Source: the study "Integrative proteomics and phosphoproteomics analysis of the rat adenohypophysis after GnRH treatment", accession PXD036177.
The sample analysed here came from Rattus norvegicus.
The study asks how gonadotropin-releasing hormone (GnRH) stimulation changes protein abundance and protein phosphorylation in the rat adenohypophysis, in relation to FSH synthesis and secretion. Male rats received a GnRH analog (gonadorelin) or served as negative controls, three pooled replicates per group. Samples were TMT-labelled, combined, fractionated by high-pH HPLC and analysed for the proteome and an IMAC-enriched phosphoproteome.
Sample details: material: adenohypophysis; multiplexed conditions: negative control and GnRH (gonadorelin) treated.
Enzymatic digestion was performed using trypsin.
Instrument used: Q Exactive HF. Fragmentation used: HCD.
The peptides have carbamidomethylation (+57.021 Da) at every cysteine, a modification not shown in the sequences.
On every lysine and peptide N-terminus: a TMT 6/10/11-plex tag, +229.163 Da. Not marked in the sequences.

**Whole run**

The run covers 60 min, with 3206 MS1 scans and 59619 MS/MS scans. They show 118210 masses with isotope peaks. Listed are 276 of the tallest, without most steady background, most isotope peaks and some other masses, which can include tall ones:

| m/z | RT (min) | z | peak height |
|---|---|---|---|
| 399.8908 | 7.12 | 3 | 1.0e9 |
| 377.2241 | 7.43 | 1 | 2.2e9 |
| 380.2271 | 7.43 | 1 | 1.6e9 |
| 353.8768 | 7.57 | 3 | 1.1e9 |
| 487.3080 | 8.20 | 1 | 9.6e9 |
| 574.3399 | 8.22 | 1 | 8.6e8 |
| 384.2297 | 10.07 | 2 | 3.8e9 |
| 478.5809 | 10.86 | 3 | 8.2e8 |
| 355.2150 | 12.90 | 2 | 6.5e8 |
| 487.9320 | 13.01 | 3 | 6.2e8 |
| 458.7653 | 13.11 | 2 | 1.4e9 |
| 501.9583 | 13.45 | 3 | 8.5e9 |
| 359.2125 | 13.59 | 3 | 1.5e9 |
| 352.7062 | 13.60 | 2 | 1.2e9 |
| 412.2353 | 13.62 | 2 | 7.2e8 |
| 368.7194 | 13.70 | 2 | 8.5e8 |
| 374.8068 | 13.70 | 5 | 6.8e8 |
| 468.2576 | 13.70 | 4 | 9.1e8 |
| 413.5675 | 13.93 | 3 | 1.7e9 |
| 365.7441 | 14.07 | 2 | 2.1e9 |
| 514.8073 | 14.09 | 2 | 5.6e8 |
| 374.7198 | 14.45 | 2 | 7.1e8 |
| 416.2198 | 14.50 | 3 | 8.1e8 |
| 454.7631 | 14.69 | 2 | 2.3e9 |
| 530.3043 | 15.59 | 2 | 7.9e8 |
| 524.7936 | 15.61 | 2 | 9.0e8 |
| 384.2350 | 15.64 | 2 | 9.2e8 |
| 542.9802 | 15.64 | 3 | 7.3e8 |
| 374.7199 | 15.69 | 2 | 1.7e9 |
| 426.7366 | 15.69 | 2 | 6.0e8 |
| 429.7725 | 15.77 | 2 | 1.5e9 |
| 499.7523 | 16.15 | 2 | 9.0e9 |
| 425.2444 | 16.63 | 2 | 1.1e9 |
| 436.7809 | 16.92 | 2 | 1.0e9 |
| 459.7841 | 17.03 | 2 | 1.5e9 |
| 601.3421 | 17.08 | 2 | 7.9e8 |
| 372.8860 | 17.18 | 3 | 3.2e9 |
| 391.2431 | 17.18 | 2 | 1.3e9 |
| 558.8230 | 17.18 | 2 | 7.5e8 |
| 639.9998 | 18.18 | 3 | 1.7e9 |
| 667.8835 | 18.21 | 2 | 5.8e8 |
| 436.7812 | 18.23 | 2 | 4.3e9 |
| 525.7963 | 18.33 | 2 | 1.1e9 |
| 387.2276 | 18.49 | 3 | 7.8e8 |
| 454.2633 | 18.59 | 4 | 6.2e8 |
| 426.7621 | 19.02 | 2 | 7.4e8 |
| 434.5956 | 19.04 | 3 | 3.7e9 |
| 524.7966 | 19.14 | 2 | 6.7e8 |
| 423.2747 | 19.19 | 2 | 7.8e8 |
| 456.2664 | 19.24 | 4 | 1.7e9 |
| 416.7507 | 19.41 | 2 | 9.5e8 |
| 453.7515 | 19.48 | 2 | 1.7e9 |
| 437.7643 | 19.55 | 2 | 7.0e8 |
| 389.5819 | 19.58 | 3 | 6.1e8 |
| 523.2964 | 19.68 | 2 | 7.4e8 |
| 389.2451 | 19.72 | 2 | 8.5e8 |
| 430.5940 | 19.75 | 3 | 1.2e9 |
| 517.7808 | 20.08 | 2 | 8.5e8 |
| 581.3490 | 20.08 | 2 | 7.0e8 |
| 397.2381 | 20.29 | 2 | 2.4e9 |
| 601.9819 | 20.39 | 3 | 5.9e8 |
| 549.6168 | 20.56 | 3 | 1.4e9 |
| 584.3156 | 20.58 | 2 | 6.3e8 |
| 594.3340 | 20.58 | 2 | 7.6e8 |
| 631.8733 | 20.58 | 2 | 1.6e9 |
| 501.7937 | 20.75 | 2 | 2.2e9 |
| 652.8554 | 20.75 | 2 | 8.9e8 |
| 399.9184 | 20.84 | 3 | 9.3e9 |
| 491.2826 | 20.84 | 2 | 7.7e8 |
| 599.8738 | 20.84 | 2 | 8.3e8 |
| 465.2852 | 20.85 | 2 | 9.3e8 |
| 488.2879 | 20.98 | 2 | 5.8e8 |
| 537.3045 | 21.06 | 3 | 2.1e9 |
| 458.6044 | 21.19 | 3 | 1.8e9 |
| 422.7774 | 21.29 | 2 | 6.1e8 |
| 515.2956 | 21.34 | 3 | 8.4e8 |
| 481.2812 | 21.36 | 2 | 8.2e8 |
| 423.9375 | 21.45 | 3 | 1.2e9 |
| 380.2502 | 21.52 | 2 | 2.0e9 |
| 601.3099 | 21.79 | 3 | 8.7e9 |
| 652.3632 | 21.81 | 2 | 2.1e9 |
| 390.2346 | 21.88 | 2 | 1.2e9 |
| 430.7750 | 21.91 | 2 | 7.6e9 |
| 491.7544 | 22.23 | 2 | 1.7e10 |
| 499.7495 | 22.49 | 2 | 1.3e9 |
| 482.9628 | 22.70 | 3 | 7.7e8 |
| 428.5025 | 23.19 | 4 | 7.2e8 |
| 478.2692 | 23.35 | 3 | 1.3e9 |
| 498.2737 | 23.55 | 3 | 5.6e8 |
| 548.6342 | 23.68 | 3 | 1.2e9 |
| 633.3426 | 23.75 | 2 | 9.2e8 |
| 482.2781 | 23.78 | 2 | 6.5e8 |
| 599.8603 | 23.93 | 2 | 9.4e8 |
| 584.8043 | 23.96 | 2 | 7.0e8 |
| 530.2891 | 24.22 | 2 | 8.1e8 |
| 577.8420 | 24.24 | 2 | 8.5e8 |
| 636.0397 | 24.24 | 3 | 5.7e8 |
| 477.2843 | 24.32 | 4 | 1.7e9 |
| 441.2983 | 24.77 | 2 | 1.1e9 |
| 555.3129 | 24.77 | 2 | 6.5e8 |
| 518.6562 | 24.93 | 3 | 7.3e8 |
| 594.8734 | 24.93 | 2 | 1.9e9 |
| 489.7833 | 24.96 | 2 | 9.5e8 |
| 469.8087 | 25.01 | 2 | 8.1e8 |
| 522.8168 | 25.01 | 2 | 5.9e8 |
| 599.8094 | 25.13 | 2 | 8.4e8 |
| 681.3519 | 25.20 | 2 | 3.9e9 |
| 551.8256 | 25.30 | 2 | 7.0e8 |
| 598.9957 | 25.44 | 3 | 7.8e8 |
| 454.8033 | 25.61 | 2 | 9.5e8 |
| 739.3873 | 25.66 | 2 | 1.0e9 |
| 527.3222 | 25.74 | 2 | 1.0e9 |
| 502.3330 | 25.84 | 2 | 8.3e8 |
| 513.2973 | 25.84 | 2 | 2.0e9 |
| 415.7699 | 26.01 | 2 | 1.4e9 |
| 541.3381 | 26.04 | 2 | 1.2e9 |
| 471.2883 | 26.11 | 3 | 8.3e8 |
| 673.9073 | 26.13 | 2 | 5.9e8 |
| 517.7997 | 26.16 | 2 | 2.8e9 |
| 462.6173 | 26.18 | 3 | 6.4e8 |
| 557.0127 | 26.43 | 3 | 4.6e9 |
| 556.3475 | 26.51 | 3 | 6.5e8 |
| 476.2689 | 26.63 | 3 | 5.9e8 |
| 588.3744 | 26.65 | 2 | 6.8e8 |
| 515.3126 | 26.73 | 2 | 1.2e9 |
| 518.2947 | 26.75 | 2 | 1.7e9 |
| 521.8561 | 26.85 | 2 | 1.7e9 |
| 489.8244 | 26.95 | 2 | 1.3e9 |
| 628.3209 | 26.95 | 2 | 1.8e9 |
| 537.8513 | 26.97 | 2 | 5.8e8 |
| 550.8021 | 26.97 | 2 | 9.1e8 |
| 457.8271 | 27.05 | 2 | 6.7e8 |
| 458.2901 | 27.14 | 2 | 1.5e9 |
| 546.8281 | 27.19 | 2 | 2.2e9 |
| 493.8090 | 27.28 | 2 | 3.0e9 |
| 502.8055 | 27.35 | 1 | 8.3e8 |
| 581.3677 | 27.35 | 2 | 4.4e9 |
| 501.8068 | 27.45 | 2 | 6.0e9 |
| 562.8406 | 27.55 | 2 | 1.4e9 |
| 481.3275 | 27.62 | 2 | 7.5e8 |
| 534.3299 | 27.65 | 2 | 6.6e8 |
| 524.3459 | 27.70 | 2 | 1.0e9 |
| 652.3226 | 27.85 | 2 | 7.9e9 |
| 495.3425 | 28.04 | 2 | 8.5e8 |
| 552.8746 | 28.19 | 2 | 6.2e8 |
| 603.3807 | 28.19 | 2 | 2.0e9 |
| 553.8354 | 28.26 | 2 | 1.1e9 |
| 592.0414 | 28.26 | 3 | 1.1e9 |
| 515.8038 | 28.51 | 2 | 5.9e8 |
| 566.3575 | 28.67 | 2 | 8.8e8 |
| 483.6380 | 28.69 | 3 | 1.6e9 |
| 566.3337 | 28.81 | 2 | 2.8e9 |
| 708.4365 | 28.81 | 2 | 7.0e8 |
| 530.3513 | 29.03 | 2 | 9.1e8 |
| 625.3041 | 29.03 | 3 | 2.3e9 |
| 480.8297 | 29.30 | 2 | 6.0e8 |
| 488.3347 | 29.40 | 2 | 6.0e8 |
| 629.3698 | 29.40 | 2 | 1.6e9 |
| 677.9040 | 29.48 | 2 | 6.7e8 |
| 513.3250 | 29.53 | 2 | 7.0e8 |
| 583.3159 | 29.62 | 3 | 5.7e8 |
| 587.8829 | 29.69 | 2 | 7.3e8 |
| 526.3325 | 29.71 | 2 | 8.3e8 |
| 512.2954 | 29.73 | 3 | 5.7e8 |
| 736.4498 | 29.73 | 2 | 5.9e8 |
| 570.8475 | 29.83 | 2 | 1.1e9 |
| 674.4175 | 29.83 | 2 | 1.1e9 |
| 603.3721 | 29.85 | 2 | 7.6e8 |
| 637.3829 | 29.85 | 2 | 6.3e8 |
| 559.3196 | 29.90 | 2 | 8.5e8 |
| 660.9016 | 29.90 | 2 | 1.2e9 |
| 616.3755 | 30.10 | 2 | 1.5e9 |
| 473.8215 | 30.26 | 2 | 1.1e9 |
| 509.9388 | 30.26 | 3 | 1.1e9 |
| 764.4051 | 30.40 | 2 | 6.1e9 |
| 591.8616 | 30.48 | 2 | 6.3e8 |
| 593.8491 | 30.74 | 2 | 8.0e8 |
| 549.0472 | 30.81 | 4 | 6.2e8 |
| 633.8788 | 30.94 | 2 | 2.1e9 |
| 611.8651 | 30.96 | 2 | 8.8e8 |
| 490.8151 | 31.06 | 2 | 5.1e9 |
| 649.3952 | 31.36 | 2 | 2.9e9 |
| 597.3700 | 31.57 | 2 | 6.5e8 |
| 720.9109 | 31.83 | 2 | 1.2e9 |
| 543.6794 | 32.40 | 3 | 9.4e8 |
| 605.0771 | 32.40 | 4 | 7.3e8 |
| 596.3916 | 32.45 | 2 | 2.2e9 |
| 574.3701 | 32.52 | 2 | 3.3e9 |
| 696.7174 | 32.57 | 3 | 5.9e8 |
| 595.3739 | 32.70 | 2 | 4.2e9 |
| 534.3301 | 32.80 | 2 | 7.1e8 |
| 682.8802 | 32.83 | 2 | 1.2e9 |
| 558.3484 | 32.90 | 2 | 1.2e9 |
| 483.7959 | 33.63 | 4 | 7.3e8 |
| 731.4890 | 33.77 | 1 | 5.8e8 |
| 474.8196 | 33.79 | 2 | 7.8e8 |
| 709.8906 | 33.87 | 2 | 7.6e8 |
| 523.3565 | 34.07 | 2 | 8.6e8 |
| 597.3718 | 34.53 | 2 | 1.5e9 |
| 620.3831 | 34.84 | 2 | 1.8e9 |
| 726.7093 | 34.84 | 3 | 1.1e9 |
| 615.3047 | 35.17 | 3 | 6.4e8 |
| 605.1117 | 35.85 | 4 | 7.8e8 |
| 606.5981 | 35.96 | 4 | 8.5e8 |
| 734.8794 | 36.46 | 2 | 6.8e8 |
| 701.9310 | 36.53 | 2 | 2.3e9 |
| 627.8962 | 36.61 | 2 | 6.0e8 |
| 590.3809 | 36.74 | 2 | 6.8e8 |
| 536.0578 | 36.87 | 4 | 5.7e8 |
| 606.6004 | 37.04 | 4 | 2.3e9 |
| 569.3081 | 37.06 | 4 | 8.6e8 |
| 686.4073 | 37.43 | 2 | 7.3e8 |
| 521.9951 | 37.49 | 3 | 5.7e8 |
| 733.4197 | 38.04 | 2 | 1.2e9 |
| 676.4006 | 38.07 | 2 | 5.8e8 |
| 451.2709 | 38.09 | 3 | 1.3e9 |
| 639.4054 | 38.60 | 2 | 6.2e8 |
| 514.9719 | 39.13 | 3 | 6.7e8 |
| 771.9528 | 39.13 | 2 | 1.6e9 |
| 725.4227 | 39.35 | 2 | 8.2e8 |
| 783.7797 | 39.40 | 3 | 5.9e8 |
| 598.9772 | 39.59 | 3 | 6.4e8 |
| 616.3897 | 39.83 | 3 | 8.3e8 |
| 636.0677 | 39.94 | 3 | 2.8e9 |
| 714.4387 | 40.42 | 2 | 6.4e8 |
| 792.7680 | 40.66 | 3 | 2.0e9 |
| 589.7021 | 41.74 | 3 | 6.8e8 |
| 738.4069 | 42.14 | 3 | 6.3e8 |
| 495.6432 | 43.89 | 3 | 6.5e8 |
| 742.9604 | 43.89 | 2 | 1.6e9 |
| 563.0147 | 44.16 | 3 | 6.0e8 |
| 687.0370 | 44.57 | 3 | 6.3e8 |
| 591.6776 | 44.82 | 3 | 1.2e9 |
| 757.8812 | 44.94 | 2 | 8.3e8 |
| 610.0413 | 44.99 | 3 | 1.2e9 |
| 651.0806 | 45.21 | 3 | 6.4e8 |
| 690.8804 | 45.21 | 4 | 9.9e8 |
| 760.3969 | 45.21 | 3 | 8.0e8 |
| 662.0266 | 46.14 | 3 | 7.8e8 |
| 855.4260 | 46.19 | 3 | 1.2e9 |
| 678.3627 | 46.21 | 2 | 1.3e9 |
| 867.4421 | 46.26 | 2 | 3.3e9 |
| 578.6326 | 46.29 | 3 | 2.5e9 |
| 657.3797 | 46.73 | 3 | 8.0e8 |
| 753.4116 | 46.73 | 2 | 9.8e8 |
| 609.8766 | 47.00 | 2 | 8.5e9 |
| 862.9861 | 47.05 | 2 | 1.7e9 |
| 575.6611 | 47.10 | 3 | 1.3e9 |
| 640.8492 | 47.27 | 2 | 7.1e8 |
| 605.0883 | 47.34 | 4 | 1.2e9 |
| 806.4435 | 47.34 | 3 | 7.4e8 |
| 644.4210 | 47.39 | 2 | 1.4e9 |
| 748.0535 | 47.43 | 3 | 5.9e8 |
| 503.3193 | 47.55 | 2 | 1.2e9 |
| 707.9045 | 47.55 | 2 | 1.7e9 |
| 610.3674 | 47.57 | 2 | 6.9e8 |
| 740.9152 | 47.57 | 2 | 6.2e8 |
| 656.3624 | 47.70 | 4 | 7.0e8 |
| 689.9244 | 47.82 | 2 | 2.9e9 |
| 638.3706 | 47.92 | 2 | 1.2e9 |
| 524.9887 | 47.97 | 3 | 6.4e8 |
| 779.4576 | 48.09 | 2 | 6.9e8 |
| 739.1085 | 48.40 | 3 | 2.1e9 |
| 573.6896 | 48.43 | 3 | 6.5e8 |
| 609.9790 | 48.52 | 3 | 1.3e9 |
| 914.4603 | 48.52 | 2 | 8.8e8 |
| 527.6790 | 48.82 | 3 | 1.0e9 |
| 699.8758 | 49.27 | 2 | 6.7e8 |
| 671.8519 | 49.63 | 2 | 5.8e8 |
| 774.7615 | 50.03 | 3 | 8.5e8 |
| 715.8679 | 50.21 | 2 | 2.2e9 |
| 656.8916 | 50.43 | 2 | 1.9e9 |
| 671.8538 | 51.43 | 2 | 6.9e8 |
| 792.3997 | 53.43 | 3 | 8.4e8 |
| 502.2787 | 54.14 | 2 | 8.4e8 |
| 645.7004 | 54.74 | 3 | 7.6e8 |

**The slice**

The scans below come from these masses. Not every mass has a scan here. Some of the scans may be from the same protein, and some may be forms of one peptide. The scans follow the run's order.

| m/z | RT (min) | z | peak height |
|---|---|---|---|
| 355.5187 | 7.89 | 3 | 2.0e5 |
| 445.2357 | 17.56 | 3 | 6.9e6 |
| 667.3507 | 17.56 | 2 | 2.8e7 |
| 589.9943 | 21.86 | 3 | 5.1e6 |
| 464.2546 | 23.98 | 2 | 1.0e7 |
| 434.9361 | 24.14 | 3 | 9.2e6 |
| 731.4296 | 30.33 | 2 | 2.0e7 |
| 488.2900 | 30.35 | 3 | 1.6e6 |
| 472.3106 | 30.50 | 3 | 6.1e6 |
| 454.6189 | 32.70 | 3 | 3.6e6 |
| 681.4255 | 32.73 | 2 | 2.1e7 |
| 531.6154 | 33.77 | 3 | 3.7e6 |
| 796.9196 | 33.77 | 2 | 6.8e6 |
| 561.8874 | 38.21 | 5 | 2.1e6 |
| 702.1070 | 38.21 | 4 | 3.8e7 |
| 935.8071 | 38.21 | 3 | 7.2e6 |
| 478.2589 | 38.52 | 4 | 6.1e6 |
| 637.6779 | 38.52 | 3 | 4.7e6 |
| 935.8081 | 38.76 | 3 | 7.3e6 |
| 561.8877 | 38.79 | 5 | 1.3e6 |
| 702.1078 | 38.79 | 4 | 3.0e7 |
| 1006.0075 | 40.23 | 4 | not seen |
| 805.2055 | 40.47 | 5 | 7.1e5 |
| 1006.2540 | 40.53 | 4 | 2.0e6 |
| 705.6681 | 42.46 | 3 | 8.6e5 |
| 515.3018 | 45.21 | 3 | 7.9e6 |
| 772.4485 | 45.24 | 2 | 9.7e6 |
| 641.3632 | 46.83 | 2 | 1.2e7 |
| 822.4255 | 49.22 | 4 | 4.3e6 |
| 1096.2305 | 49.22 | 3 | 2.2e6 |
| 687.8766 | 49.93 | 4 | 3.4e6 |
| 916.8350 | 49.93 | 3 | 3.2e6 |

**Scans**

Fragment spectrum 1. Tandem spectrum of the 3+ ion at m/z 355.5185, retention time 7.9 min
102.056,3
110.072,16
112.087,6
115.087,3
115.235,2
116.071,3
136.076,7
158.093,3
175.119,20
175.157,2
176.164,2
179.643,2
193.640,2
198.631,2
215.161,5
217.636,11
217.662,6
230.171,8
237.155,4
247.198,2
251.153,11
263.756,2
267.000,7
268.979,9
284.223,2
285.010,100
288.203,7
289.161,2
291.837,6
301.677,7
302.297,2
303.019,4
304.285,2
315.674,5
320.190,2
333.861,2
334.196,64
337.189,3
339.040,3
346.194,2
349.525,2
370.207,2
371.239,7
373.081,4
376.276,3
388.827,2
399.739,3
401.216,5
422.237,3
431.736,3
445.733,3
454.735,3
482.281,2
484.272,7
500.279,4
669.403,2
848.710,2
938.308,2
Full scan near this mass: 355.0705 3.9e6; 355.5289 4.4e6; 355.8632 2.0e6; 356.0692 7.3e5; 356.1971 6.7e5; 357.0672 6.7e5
Peptide: no peptide assigned

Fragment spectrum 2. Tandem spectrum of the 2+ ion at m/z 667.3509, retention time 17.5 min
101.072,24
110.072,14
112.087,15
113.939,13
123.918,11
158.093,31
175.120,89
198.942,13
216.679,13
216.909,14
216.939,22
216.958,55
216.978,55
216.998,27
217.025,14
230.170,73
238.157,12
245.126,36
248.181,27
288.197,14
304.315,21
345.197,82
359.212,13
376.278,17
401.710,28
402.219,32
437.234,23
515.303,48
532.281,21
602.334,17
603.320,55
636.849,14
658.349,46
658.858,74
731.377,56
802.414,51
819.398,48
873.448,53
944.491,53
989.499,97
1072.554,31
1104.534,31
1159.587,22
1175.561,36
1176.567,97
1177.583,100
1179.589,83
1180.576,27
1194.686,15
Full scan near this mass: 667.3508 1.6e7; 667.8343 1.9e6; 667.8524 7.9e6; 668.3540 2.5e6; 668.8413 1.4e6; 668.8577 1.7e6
Peptide: DGLSEAAAQSR
Posterior probability: 0.99
Peak labels:
- immonium Q, 101.072
- immonium R-NH3, 112.087
- y1-NH3, 158.093
- y1, 175.120
- tag ion, 230.170
- y2-NH3, 245.126
- b1, 345.197
- b2, 402.219
- b3, 515.303
- y5, 532.281
- b4, 602.334
- y6, 603.320
- precursor-H2O++, 658.349
- b5, 731.377
- b6, 802.414
- y8, 819.398
- b7, 873.448
- b8, 944.491
- y10, 989.499
- b9, 1072.554
- b10, 1159.587

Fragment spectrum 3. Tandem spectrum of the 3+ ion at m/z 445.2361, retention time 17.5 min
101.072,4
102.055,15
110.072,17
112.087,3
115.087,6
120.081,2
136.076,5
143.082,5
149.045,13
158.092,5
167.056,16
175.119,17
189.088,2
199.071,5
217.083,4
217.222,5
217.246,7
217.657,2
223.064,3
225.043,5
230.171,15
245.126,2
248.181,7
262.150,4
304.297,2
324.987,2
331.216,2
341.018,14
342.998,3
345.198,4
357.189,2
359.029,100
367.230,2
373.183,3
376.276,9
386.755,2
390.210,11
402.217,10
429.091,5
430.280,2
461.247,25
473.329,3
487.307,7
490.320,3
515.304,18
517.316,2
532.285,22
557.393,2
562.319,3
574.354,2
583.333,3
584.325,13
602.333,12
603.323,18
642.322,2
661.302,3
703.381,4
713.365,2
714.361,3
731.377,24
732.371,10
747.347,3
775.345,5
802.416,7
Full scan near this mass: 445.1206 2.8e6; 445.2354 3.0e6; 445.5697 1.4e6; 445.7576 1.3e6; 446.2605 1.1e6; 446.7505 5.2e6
The same neutral mass as scan 2, in a different charge state and at about the same time. Recurring here: that scan's b2, b3, b4, b5, b6, y1, y5 and y6.
Peptide: DGLSEAAAQSR
Posterior probability: 0.99
Peak labels:
- immonium Q, 101.072
- immonium E, 102.055
- immonium R-NH3, 112.087
- int. AA-CO, 115.087
- int. AA, 143.082
- y1-NH3, 158.092
- y1, 175.119
- int. SE-CO, 189.088
- int. SE-H2O, 199.071
- int. SE, 217.083
- tag ion, 230.171
- y2-NH3, 245.126
- y2, 262.150
- b1, 345.198
- y3-NH3, 373.183
- y3, 390.210
- b2, 402.217
- y4, 461.247
- a3, 487.307
- b3, 515.304
- y5, 532.285
- b4-H2O, 584.325
- b4, 602.333
- y6, 603.323
- a5, 703.381
- b5-H2O, 713.365
- y7-H2O, 714.361
- b5, 731.377
- y7, 732.371
- b6, 802.416

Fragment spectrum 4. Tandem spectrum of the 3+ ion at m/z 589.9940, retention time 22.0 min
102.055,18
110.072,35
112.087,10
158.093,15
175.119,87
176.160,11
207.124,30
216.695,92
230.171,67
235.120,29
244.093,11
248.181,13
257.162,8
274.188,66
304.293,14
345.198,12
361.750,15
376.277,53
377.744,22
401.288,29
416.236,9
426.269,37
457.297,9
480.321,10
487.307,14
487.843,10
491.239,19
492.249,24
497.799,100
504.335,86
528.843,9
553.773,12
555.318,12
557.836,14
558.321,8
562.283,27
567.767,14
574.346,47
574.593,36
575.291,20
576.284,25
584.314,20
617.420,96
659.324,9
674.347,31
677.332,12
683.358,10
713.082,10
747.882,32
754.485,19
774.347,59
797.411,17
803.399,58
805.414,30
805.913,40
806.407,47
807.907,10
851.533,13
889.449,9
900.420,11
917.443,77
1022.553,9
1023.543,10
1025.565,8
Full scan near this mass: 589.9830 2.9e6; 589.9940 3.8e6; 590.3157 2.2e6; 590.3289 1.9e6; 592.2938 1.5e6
Peptide: DETVENPHLQK
Posterior probability: 0.99
Peak labels:
- immonium E, 102.055
- immonium H, 110.072
- tag ion, 230.171
- b1, 345.198
- y1, 376.277
- y4++, 377.744
- y5++, 426.269
- y2-NH3, 487.307
- y2, 504.335
- b8-NH3++, 567.767
- b3, 575.291
- b8++, 576.284
- precursor-NH3+++, 584.314
- y3, 617.420
- y4, 754.485
- b5, 803.399
- y5, 851.533
- a6, 889.449
- b6-NH3, 900.420
- b6, 917.443

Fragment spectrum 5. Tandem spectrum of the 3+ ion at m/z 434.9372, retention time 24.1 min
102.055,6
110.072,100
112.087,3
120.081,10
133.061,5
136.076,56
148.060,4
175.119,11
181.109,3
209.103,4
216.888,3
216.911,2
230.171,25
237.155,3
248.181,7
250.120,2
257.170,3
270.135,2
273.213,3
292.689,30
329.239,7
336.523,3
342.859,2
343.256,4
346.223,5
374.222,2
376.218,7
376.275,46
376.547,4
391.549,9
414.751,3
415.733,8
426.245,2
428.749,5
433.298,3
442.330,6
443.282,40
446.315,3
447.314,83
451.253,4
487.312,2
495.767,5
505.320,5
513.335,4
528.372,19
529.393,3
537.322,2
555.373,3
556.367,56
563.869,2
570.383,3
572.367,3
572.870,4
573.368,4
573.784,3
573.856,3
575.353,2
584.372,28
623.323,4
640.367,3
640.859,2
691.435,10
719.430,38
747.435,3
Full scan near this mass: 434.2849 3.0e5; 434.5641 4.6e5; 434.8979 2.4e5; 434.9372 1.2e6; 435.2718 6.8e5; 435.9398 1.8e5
Peptide: VNLYHAK
Posterior probability: 0.99
Peak labels:
- immonium H, 110.072
- immonium Y, 136.076
- int. HA-CO, 181.109
- int. HA, 209.103
- tag ion, 230.171
- y3++, 292.689
- b1, 329.239
- y4++, 374.222
- y1, 376.275
- b5++, 428.749
- b2, 443.282
- y2, 447.314
- a3, 528.372
- b3, 556.367
- y3, 584.372
- a4, 691.435
- b4, 719.430
- y4, 747.435

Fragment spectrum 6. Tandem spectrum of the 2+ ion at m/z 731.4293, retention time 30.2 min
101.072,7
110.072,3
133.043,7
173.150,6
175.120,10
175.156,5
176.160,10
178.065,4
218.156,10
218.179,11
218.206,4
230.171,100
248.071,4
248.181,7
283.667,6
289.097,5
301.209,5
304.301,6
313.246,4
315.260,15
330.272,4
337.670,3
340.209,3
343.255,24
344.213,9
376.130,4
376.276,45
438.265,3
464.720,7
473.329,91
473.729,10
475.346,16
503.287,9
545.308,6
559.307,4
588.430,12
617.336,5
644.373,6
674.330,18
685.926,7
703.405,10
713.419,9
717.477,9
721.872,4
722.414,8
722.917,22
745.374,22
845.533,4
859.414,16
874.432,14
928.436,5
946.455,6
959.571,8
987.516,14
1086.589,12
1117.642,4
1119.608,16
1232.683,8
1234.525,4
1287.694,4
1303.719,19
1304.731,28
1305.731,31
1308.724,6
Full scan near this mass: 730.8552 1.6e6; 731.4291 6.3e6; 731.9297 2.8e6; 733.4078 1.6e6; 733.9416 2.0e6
Peptide: ICNQEIVK
Posterior probability: 0.99
Peak labels:
- immonium Q, 101.072
- immonium C(cam), 133.043
- tag ion, 230.171
- a1, 315.260
- b1, 343.255
- y1, 376.276
- y2, 475.346
- b2, 503.287
- y3, 588.430
- b3, 617.336
- y4, 717.477
- precursor-NH3++, 722.917
- y5, 845.533
- b5, 874.432
- y6, 959.571
- b6, 987.516
- b7, 1086.589
- y7, 1119.608

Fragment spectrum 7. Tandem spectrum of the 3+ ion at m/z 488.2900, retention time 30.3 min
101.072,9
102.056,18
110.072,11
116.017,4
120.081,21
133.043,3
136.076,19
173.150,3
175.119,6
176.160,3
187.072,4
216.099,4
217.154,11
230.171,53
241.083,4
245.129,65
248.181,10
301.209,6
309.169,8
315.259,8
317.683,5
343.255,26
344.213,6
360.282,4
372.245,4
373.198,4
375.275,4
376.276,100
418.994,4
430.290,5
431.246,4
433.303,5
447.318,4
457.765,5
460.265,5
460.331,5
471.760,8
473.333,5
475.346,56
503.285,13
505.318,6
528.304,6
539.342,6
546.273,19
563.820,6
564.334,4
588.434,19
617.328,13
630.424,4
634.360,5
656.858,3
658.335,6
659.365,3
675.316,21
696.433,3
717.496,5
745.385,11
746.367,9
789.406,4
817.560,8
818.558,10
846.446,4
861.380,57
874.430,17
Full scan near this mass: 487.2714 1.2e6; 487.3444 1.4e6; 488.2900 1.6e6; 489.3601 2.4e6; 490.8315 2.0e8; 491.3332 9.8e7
Peptide: ICNQEIVK via the M+1 peak
Posterior probability: 0.99
Peak labels:
- immonium Q, 101.072
- immonium E, 102.056
- immonium C(cam), 133.043
- tag ion, 230.171
- a1, 315.259
- b1, 343.255
- y1, 376.276
- y2, 475.346
- b2, 503.285
- y3, 588.434
- b3, 617.328
- b4, 745.385
- b5, 874.430

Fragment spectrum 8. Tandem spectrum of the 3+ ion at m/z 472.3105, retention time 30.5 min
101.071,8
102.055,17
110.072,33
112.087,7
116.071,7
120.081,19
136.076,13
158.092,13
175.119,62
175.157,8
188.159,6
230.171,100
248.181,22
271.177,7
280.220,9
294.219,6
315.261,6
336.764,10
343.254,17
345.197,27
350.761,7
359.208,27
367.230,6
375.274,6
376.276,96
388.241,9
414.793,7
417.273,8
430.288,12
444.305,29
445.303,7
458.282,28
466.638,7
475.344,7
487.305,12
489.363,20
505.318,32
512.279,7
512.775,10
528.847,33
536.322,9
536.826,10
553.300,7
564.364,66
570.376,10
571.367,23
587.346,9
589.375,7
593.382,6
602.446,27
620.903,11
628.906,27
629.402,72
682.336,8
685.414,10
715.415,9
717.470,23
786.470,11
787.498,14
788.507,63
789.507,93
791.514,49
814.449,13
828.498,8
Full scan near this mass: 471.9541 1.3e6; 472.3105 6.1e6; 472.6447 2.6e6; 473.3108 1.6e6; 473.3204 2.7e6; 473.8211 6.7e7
Peptide: KIQDLAIR
Posterior probability: 0.98
Peak labels:
- immonium Q, 101.071
- immonium R-NH3, 112.087
- y1-NH3, 158.092
- y1, 175.119
- tag ion, 230.171
- y2-NH3, 271.177
- b1++, 294.219
- b2++, 350.761
- b3++, 414.793
- precursor-NH3+++, 466.638
- b5++, 528.847
- b6++, 564.364
- y5, 587.346
- b7++, 620.903
- y6, 715.415
- y7, 828.498

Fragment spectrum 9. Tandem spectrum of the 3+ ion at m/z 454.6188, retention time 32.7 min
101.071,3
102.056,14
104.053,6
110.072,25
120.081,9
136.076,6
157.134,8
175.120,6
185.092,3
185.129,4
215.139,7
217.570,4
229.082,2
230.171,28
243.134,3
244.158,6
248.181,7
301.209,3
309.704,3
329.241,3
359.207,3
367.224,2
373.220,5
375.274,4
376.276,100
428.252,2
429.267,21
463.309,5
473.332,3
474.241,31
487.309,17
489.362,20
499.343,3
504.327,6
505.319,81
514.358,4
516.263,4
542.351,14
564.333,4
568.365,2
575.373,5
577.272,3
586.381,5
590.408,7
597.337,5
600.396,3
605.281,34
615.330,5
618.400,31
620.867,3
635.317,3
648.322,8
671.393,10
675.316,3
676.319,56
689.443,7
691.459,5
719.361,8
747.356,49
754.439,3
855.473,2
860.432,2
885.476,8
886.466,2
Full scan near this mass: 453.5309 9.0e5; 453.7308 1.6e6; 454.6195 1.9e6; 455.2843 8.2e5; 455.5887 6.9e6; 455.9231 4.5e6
Peptide: AQLETTLK
Posterior probability: 0.99
Peak labels:
- immonium Q, 101.071
- immonium E, 102.056
- tag ion, 230.171
- b1, 301.209
- y1, 376.276
- b2, 429.267
- y2, 489.362
- a3, 514.358
- b3, 542.351
- y3, 590.408
- b4, 671.393
- y4, 691.459
- b5-H2O, 754.439
- b6-H2O, 855.473

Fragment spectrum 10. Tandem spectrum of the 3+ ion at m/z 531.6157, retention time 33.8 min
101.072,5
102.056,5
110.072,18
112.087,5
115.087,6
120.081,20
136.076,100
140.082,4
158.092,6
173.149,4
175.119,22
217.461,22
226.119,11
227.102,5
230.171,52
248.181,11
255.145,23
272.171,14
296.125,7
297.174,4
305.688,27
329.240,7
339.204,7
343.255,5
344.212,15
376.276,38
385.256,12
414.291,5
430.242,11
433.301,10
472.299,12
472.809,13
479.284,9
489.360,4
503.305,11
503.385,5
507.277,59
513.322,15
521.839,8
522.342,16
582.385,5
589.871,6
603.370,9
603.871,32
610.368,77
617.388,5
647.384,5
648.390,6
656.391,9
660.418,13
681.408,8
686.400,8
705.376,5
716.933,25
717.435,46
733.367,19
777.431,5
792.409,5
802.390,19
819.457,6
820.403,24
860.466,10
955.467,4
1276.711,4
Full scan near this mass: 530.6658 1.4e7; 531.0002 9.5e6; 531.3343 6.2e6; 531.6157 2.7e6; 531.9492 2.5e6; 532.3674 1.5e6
Peptide: NYPESYPQLPR
Posterior probability: 0.99
Peak labels:
- immonium Q, 101.072
- immonium E, 102.056
- immonium R-NH3, 112.087
- immonium Y, 136.076
- y1-NH3, 158.092
- y1, 175.119
- int. PQ, 226.119
- int. PE, 227.102
- tag ion, 230.171
- y2-NH3, 255.145
- y2, 272.171
- y5-NH3++, 297.174
- y5++, 305.688
- int. PQL, 339.204
- b1, 344.212
- y3, 385.256
- a2, 479.284
- b2, 507.277
- y4, 513.322
- y5, 610.368
- a4, 705.376
- b4, 733.367
- a5, 792.409
- b5-H2O, 802.390
- b5, 820.403
- y7, 860.466

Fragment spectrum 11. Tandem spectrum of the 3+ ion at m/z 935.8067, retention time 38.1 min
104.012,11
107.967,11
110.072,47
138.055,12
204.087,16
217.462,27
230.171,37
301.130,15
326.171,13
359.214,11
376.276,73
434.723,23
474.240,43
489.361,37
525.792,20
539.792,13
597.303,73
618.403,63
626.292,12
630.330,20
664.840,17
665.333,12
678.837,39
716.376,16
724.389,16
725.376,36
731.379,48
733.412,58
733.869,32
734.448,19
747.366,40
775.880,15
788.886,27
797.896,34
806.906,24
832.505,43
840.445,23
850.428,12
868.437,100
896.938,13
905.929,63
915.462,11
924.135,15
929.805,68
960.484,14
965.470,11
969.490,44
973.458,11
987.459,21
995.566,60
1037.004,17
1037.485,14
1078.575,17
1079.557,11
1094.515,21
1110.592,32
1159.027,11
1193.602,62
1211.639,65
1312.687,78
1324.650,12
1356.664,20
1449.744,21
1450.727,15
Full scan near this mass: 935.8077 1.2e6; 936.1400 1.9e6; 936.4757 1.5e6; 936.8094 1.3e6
Peptide: EN[Deamidated]GVTHPIDYHTTDYVDEIK
Posterior probability: 0.99
Peak labels:
- immonium H, 110.072
- tag ion, 230.171
- int. YH, 301.130
- int. PID, 326.171
- b1, 359.214
- y1, 376.276
- b6++, 434.723
- b2, 474.240
- y2, 489.361
- b8++, 539.792
- b9++, 597.303
- y3, 618.403
- int. PIDYH, 626.292
- b4, 630.330
- b10++, 678.837
- y10-H2O++, 716.376
- y10++, 725.376
- b5, 731.379
- b11++, 747.366
- b12-H2O++, 788.886
- b12++, 797.896
- y11++, 806.906
- y5, 832.505
- a6, 840.445
- b6-H2O, 850.428
- b6, 868.437
- b14++, 905.929
- precursor-H2O+++, 929.805
- y14-H2O++, 960.484
- y14++, 969.490
- b15++, 987.459
- y6, 995.566
- b8, 1078.575
- b17++, 1094.515
- y7, 1110.592
- b18++, 1159.027
- b9, 1193.602
- y8, 1211.639
- y9, 1312.687
- b10, 1356.664
- y10, 1449.744

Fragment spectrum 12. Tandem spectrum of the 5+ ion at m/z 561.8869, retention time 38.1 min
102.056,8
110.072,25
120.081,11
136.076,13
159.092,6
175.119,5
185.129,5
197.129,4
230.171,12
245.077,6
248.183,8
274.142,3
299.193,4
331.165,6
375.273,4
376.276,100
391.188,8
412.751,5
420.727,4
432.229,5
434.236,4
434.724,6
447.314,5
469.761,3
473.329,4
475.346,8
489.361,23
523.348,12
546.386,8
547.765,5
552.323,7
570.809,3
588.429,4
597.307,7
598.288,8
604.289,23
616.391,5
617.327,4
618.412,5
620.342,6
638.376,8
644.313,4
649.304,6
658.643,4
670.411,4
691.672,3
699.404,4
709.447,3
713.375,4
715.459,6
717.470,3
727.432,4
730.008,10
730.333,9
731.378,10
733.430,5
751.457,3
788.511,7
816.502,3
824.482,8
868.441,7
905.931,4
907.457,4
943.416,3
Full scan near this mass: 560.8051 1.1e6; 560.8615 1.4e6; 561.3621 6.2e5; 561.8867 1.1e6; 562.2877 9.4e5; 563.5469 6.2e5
The same neutral mass as scan 11, in a different charge state and at about the same time. Shared peaks include that scan's b5, b6, b6++, b9++, b14++, y1, y2 and y3.
Peptide: EN[Deamidated]GVTHPIDYHTTDYVDEIK
Posterior probability: 0.85
Peak labels:
- immonium E, 102.056
- immonium H, 110.072
- immonium Y, 136.076
- tag ion, 230.171
- int. DE, 245.077
- y1, 376.276
- b6++, 434.724
- y2, 489.361
- b9++, 597.307
- b14+++, 604.289
- y3, 618.412
- b15+++, 658.643
- b16+++, 691.672
- b5-H2O, 713.375
- b17+++, 730.008
- b5, 731.378
- y4, 733.430
- b6, 868.441
- b14++, 905.931

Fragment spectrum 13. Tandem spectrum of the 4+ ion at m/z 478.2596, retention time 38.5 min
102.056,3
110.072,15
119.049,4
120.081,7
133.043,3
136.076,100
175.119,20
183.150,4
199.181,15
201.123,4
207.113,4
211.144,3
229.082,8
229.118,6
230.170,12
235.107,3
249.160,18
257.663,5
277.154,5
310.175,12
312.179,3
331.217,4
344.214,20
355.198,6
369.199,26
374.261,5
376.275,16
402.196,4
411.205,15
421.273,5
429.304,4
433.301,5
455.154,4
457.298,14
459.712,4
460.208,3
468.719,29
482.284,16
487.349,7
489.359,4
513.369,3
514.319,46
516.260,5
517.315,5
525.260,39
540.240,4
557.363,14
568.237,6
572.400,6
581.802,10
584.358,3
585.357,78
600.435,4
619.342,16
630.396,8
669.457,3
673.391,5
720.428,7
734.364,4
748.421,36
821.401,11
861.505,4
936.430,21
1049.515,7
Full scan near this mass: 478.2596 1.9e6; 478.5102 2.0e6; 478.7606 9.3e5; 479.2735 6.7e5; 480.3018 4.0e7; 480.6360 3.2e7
Peptide: NLGAYIIDSDHLGHR
Posterior probability: 0.99
Peak labels:
- immonium H, 110.072
- immonium Y, 136.076
- y1, 175.119
- int. ID-CO, 201.123
- int. AY-CO, 207.113
- int. ID, 229.118
- tag ion, 230.170
- int. AY, 235.107
- int. YI-CO, 249.160
- int. YI, 277.154
- y5++, 310.175
- y2, 312.179
- b1, 344.214
- y3, 369.199
- y7-H2O++, 402.196
- y7++, 411.205
- a2, 429.304
- int. DSDH, 455.154
- b2, 457.298
- y8-H2O++, 459.712
- y8-NH3++, 460.208
- y8++, 468.719
- y4, 482.284
- b3, 514.319
- y9-H2O++, 516.260
- y9++, 525.260
- a4, 557.363
- y10++, 581.802
- b4, 585.357
- y5, 619.342
- a5, 720.428
- y6, 734.364
- b5, 748.421
- y7, 821.401
- b6, 861.505
- y8, 936.430
- y9, 1049.515

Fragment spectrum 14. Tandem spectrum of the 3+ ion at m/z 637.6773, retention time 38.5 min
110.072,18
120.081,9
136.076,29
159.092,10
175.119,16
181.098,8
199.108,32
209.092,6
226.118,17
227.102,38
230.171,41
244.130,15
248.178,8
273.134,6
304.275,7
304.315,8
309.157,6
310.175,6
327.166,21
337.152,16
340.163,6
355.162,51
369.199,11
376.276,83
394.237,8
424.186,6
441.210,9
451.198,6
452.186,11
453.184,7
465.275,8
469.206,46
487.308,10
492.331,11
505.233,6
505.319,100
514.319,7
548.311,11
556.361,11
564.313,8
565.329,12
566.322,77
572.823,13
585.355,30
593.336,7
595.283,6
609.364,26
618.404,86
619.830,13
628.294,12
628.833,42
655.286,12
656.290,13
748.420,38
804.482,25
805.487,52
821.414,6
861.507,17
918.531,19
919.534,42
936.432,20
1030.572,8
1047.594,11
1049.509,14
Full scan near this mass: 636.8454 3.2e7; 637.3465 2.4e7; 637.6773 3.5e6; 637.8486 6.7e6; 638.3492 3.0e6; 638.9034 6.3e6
Peptide: NLGAYIIDSDHLGHR via the M+1 peak
Posterior probability: 0.99
Peak labels:
- immonium H, 110.072
- immonium Y, 136.076
- y1, 175.119
- tag ion, 230.171
- y5++, 310.175
- y3, 369.199
- b3, 514.319
- b4, 585.355
- b5, 748.420
- y7, 821.414
- b6, 861.507
- y8, 936.432
- y9, 1049.509

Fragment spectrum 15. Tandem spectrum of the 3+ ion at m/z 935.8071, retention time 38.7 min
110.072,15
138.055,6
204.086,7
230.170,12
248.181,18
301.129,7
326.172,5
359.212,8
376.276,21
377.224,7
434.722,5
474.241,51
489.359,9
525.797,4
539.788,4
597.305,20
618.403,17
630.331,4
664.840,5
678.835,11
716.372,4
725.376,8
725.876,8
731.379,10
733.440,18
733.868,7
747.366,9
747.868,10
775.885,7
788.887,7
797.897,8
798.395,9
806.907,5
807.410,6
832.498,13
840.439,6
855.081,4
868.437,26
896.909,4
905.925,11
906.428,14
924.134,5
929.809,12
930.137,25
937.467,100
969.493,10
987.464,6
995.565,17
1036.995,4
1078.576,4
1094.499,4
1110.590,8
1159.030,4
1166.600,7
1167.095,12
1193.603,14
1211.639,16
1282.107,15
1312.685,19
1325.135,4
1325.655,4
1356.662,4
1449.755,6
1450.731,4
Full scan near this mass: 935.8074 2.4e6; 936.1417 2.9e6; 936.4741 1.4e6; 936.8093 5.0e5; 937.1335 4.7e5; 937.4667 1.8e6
Same precursor as scan 11. Shared peaks include that scan's y6, y7, y8, y9, y10, y10++, y11++ and y14++.
Peptide: EN[Deamidated]GVTHPIDYHTTDYVDEIK
Posterior probability: 0.99
Peak labels:
- immonium H, 110.072
- tag ion, 230.170
- int. YH, 301.129
- int. PID, 326.172
- b1, 359.212
- y1, 376.276
- b6++, 434.722
- b2, 474.241
- y2, 489.359
- b8++, 539.788
- b9++, 597.305
- y3, 618.403
- b4, 630.331
- b10++, 678.835
- y10-H2O++, 716.372
- y10++, 725.376
- y10++ M+1, 725.876
- b5, 731.379
- b11++, 747.366
- b11++ M+1, 747.868
- b12-H2O++, 788.887
- b12++, 797.897
- y11-NH3++, 798.395
- y11++, 806.907
- y11++ M+1, 807.410
- y5, 832.498
- a6, 840.439
- b6, 868.437
- b14++, 905.925
- b14++ M+1, 906.428
- precursor-H2O+++, 929.809
- precursor-NH3+++, 930.137
- y14++, 969.493
- b15++, 987.464
- y6, 995.565
- b16++, 1036.995
- b8, 1078.576
- b17++, 1094.499
- y7, 1110.590
- b18++, 1159.030
- b9, 1193.603
- y8, 1211.639
- y9, 1312.685
- b10, 1356.662
- y10, 1449.755

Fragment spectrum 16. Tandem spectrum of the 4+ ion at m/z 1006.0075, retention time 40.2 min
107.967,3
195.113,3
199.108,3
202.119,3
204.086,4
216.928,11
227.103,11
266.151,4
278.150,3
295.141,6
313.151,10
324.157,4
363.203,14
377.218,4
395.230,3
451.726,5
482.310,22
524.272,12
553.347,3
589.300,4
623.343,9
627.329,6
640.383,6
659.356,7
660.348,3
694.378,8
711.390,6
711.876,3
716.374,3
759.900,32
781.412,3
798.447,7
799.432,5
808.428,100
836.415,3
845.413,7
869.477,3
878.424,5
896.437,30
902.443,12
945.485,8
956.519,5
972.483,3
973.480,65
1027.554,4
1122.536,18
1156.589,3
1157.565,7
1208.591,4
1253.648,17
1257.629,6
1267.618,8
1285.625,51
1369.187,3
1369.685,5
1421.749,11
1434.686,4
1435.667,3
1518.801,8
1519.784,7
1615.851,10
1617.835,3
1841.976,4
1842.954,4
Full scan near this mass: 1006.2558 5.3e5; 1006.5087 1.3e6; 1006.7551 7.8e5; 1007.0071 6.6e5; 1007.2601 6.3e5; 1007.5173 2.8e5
Peptide: AETGAGEGAPSQPPTVEVASDPQPPPAPEASASASAPPLR
Posterior probability: 0.90
Peak labels:
- int. PP, 195.113
- int. PT, 199.108
- int. PE, 227.103
- int. PPA, 266.151
- int. PSQ-H2O, 295.141
- int. PSQ, 313.151
- int. PPPA, 363.203
- int. PPTV, 395.230
- y4, 482.310
- int. PPTVE, 524.272
- y5, 553.347
- int. PPPAPE, 589.300
- int. PPTVEV, 623.343
- y13++, 627.329
- y6, 640.383
- b5, 659.356
- b6, 716.374
- y16++, 759.900
- y8, 798.447
- y17++, 808.428
- b7, 845.413
- y9, 869.477
- b8, 902.443
- a9, 945.485
- y10, 956.519
- b9, 973.480
- y11, 1027.554
- y12, 1156.589
- b11, 1157.565
- y13, 1253.648
- a12, 1257.629
- b12-H2O, 1267.618
- b12, 1285.625
- y15, 1421.749
- y16, 1518.801
- y17, 1615.851

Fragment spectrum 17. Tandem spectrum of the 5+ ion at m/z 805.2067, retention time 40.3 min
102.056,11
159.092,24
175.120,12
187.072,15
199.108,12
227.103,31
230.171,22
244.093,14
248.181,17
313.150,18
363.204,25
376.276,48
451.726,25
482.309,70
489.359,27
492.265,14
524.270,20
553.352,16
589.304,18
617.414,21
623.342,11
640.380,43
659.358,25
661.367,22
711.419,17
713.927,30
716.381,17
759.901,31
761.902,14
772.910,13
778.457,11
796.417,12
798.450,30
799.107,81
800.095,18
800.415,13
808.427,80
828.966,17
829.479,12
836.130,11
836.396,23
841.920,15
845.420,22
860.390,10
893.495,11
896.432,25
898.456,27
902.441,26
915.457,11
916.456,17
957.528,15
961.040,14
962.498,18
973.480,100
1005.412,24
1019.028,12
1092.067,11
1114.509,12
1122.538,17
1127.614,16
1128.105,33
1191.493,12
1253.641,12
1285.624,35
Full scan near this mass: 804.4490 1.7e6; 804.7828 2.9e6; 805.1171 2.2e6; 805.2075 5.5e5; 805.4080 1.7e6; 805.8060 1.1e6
Peptide: AETGAGEGAPSQPPTVEVASDPQPPPAPEASASASAPPLR via the M+1 peak
Posterior probability: 0.85
Peak labels:
- immonium E, 102.056
- y1, 175.120
- tag ion, 230.171
- int. GEG, 244.093
- int. PSQ, 313.150
- int. PPPA, 363.204
- y4, 482.309
- int. PPTVE, 524.270
- y5, 553.352
- int. PPTVEV, 623.342
- y6, 640.380
- b5, 659.358
- y7, 711.419
- b6, 716.381
- y16++, 759.901
- y8, 798.450
- y17++, 808.427
- b7, 845.420
- b8, 902.441
- b9, 973.480
- y13, 1253.641
- b12, 1285.624

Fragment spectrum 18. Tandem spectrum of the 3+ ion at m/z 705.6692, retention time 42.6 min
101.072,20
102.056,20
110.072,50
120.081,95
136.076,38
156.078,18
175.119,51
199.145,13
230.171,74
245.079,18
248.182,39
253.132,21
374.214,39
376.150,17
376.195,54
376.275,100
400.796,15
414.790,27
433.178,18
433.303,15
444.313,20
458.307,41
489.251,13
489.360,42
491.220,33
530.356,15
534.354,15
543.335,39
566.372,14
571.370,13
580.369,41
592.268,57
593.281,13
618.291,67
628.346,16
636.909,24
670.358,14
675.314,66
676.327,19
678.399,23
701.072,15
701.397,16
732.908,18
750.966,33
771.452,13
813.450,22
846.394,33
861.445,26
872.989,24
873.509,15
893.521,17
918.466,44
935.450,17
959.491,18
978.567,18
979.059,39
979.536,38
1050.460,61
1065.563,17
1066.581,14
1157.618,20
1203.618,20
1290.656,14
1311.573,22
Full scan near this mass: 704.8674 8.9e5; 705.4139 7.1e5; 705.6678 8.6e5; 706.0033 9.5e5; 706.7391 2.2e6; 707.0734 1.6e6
Peptide: SDGEGPYDFGGVLTN[Deamidated]SNR
Posterior probability: 0.90
Could also be: SDGEGPYDFGGVLTNSN[Deamidated]R - 0.05
The fragments leave the site open.
Peak labels (top candidate):
- immonium E, 102.056
- immonium F, 120.081
- immonium Y, 136.076
- y1, 175.119
- tag ion, 230.171
- int. PYD, 376.150
- y3, 376.195
- b3, 489.251
- y4, 491.220
- y5, 592.268
- b4, 618.291
- b5, 675.314
- y8, 861.445
- y9, 918.466
- b8, 1050.460
- b11, 1311.573

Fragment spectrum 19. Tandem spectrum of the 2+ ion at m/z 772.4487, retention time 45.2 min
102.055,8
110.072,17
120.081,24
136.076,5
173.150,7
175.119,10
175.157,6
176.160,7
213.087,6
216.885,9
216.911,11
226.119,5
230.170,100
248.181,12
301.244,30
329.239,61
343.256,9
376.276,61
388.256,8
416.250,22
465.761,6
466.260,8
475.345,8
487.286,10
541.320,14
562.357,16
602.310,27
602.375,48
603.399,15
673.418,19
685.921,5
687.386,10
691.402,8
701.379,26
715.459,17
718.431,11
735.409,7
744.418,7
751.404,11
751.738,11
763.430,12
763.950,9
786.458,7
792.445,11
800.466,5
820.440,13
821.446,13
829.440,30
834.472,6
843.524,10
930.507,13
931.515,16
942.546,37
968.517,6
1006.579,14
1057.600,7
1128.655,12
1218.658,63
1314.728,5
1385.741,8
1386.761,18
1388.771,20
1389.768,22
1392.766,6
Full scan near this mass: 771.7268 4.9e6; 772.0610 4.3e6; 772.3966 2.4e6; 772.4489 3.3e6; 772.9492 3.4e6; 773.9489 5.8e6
Peptide: WADVQLPEK
Posterior probability: 0.99
Peak labels:
- immonium E, 102.055
- tag ion, 230.170
- y1, 376.276
- a1, 388.256
- b1, 416.250
- b2, 487.286
- b3, 602.310
- y3, 602.375
- b4, 701.379
- y4, 715.459
- precursor-H2O++, 763.430
- precursor-NH3++, 763.950
- b5, 829.440
- y5, 843.524
- y7, 1057.600
- y8, 1128.655

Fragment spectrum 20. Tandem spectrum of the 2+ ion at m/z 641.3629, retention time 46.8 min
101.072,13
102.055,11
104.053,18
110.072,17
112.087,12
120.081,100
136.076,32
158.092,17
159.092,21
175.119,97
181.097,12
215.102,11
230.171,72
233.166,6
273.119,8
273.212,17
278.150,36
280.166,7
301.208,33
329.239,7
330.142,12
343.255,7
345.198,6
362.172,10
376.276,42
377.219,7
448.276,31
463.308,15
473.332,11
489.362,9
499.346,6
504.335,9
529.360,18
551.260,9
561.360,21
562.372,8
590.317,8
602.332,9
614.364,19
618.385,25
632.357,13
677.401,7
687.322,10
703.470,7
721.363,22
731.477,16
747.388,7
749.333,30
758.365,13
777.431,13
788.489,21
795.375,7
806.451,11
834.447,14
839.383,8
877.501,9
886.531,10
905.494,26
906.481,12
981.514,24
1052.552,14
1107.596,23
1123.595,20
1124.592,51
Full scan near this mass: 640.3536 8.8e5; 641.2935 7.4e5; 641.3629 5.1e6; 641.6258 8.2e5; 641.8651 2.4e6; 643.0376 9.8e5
Peptide: AFIGIGFGDR
Posterior probability: 0.99
Peak labels:
- immonium R-NH3, 112.087
- immonium F, 120.081
- y1-NH3, 158.092
- y1, 175.119
- tag ion, 230.171
- y2-NH3, 273.119
- a1, 273.212
- b1, 301.208
- y3-NH3, 330.142
- b2, 448.276
- y5, 551.260
- b3, 561.360
- b4, 618.385
- precursor-H2O++, 632.357
- y7, 721.363
- b6, 788.489
- y8, 834.447
- y9, 981.514
- b9, 1107.596

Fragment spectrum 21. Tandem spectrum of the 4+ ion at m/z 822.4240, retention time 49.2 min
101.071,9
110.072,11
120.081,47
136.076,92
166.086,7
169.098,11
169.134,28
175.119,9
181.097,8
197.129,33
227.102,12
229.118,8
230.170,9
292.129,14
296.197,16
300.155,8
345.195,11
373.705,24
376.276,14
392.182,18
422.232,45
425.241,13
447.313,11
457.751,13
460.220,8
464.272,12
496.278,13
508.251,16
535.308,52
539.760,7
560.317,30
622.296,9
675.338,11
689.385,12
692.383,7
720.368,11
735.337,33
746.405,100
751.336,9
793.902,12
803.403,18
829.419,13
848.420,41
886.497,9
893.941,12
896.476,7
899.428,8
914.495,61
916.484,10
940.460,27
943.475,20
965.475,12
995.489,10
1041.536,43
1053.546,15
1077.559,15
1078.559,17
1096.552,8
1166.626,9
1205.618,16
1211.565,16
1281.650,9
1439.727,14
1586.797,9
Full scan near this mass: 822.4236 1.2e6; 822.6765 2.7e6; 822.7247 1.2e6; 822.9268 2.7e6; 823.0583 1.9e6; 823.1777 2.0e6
Peptide: AYAPGGPAYQPVVEAFGTDILHQDGTINR
Posterior probability: 0.99
Peak labels:
- immonium Q, 101.071
- immonium H, 110.072
- immonium F, 120.081
- immonium Y, 136.076
- int. AP, 169.098
- int. PV-CO, 169.134
- y1, 175.119
- int. PV, 197.129
- int. VE, 229.118
- tag ion, 230.170
- int. YQ, 292.129
- int. PVV, 296.197
- int. VEA, 300.155
- int. PVVE, 425.241
- int. PAYQ, 460.220
- b2, 464.272
- int. PVVEA, 496.278
- b3, 535.308
- y5, 560.317
- y6, 675.338
- b5, 689.385
- y13++, 720.368
- b6, 746.405
- y14++, 793.902
- y7, 803.403
- y15++, 829.419
- a8, 886.497
- y16++, 893.941
- b8, 914.495
- y8, 940.460
- y17++, 943.475
- y19++, 1041.536
- y9, 1053.546
- b9, 1077.559
- b9 M+1, 1078.559
- y20-H2O++, 1096.552
- y10, 1166.626
- b10, 1205.618
- y11, 1281.650
- y13, 1439.727
- y14, 1586.797

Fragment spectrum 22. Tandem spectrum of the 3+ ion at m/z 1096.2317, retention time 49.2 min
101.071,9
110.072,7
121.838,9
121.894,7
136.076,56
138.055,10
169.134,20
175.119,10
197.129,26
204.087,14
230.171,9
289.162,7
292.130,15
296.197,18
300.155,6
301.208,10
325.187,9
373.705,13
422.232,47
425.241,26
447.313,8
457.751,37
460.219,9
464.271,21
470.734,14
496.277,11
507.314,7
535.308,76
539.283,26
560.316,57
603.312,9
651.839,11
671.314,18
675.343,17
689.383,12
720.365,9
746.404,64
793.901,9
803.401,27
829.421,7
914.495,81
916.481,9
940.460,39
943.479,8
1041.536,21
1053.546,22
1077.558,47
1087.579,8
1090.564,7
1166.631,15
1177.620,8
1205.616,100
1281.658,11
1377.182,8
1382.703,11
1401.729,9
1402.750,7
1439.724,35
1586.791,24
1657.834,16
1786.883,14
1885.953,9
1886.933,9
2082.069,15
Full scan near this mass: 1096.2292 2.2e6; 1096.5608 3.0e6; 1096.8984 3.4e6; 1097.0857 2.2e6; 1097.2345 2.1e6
The same neutral mass as scan 21, at another charge and at about the same time. The peaks in common include scan 21's y11, y13, y13++, y14, y14++, y15++, y17++ and y19++.
Peptide: AYAPGGPAYQPVVEAFGTDILHQDGTINR
Posterior probability: 0.99
Peak labels:
- immonium Q, 101.071
- immonium H, 110.072
- immonium Y, 136.076
- int. PV-CO, 169.134
- y1, 175.119
- int. PV, 197.129
- tag ion, 230.171
- y2, 289.162
- int. YQ, 292.130
- int. PVV, 296.197
- int. VEA, 300.155
- b1, 301.208
- int. QPV, 325.187
- int. PVVE, 425.241
- int. PAYQ, 460.219
- b2, 464.271
- y8++, 470.734
- int. PVVEA, 496.277
- a3, 507.314
- b3, 535.308
- y5, 560.316
- y6, 675.343
- b5, 689.383
- y13++, 720.365
- b6, 746.404
- y14++, 793.901
- y7, 803.401
- y15++, 829.421
- b8, 914.495
- y8, 940.460
- y17++, 943.479
- y19++, 1041.536
- y9, 1053.546
- b9, 1077.558
- precursor-NH3+++, 1090.564
- y10, 1166.631
- a10, 1177.620
- b10, 1205.616
- y11, 1281.658
- y12, 1382.703
- b12, 1401.729
- y13, 1439.724
- y14, 1586.791
- y15, 1657.834
- y16, 1786.883
- y17, 1885.953
- y19, 2082.069

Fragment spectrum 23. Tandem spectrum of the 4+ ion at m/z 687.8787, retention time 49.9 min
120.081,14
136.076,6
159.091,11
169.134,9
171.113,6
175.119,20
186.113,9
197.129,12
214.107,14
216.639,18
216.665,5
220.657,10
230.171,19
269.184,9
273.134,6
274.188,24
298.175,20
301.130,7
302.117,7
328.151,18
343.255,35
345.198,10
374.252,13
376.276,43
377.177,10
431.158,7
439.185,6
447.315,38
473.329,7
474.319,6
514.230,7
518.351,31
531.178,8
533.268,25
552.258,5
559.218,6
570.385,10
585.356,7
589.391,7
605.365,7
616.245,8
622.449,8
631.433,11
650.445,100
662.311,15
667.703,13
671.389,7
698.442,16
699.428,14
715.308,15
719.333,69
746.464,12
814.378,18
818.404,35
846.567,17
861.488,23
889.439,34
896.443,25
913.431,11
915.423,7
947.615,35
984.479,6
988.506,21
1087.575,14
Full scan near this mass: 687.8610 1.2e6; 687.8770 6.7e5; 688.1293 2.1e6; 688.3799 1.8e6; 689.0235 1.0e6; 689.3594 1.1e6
Peptide: LPPLPVTPGM[Oxidation]EGAGVVVAVGEGVSDR
Posterior probability: 0.99
Peak labels:
- int. PV-CO, 169.134
- int. VA, 171.113
- y1, 175.119
- int. PV, 197.129
- tag ion, 230.171
- int. PVT, 298.175
- int. PGM[Oxidation], 302.117
- b1, 343.255
- y3, 377.177
- int. PGM[Oxidation]E, 431.158
- y5, 533.268
- int. PGM[Oxidation]EGA, 559.218
- int. PPLPVT, 605.365
- a4, 622.449
- b4, 650.445
- y6, 662.311
- y7, 719.333
- y8, 818.404
- b6, 846.567
- y9, 889.439
- b7, 947.615
- y10, 988.506
- y11, 1087.575

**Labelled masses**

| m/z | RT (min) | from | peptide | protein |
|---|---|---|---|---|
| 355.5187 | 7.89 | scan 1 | unknown | - |
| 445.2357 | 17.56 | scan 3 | DGLSEAAAQSR | Coasy |
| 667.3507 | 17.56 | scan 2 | DGLSEAAAQSR | Coasy |
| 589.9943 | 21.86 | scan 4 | DETVENPHLQK | Scai |
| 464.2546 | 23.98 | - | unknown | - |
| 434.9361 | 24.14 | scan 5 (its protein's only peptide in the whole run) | VNLYHAK | Syt4 (rests on one peptide) |
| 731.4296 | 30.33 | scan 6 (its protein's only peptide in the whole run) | ICNQEIVK | Bnip1 (rests on one peptide) |
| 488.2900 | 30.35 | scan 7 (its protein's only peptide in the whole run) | ICNQEIVK via the M+1 peak | Bnip1 (rests on one peptide) |
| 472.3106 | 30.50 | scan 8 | KIQDLAIR | Myo18a |
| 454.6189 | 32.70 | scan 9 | AQLETTLK | Mov10 |
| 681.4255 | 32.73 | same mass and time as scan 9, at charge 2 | AQLETTLK | Mov10 |
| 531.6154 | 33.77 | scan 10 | NYPESYPQLPR | Scai |
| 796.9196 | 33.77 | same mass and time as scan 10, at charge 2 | NYPESYPQLPR | Scai |
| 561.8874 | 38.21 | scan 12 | EN[Deamidated]GVTHPIDYHTTDYVDEIK | Vat1 |
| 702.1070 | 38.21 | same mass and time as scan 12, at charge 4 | EN[Deamidated]GVTHPIDYHTTDYVDEIK | Vat1 |
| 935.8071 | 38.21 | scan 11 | EN[Deamidated]GVTHPIDYHTTDYVDEIK | Vat1 |
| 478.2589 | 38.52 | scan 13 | NLGAYIIDSDHLGHR | Coasy |
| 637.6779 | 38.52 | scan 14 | NLGAYIIDSDHLGHR via the M+1 peak | Coasy |
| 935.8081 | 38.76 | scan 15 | EN[Deamidated]GVTHPIDYHTTDYVDEIK | Vat1 |
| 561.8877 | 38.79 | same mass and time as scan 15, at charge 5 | EN[Deamidated]GVTHPIDYHTTDYVDEIK | Vat1 |
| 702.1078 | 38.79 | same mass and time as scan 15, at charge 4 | EN[Deamidated]GVTHPIDYHTTDYVDEIK | Vat1 |
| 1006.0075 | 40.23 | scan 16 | AETGAGEGAPSQPPTVEVASDPQPPPAPEASASASAPPLR | Vat1 |
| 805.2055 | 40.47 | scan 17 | AETGAGEGAPSQPPTVEVASDPQPPPAPEASASASAPPLR via the M+1 peak | Vat1 |
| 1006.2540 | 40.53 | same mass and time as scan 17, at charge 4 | AETGAGEGAPSQPPTVEVASDPQPPPAPEASASASAPPLR via the M+1 peak | Vat1 |
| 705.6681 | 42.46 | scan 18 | SDGEGPYDFGGVLTN[Deamidated]SNR (site uncertain) | Scai |
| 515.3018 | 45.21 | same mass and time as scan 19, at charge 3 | WADVQLPEK | Mov10 |
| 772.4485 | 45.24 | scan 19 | WADVQLPEK | Mov10 |
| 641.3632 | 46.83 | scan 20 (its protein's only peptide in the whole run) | AFIGIGFGDR | Necap2 (rests on one peptide) |
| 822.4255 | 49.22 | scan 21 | AYAPGGPAYQPVVEAFGTDILHQDGTINR | Coasy |
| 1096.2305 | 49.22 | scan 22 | AYAPGGPAYQPVVEAFGTDILHQDGTINR | Coasy |
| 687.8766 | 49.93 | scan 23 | LPPLPVTPGM[Oxidation]EGAGVVVAVGEGVSDR | Vat1 |
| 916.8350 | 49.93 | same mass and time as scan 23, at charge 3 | LPPLPVTPGM[Oxidation]EGAGVVVAVGEGVSDR | Vat1 |

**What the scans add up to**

- Scans 2, 3, 13, 14, 21 and 22: 3 peptides of Bifunctional coenzyme A synthase (Coasy, Q5XIA5). These scans cover residues 379-422 and 503-513 of its 563 residues.
- Scans 4, 10 and 18: 3 peptides of Protein SCAI (Scai, A0A8I6GB80). These scans cover residues 379-396 and 563-584 of its 607 residues.
- Scans 9 and 19: 2 peptides of RNA helicase (Mov10, A6K3P8). These scans cover residues 82-90 and 326-333 of its 1004 residues.
- Scans 11, 12, 15, 16, 17 and 23: 3 peptides of Synaptic vesicle membrane protein VAT-1 homolog (Vat1, Q3MIE4). These scans cover residues 21-60, 114-139 and 242-261 of its 404 residues.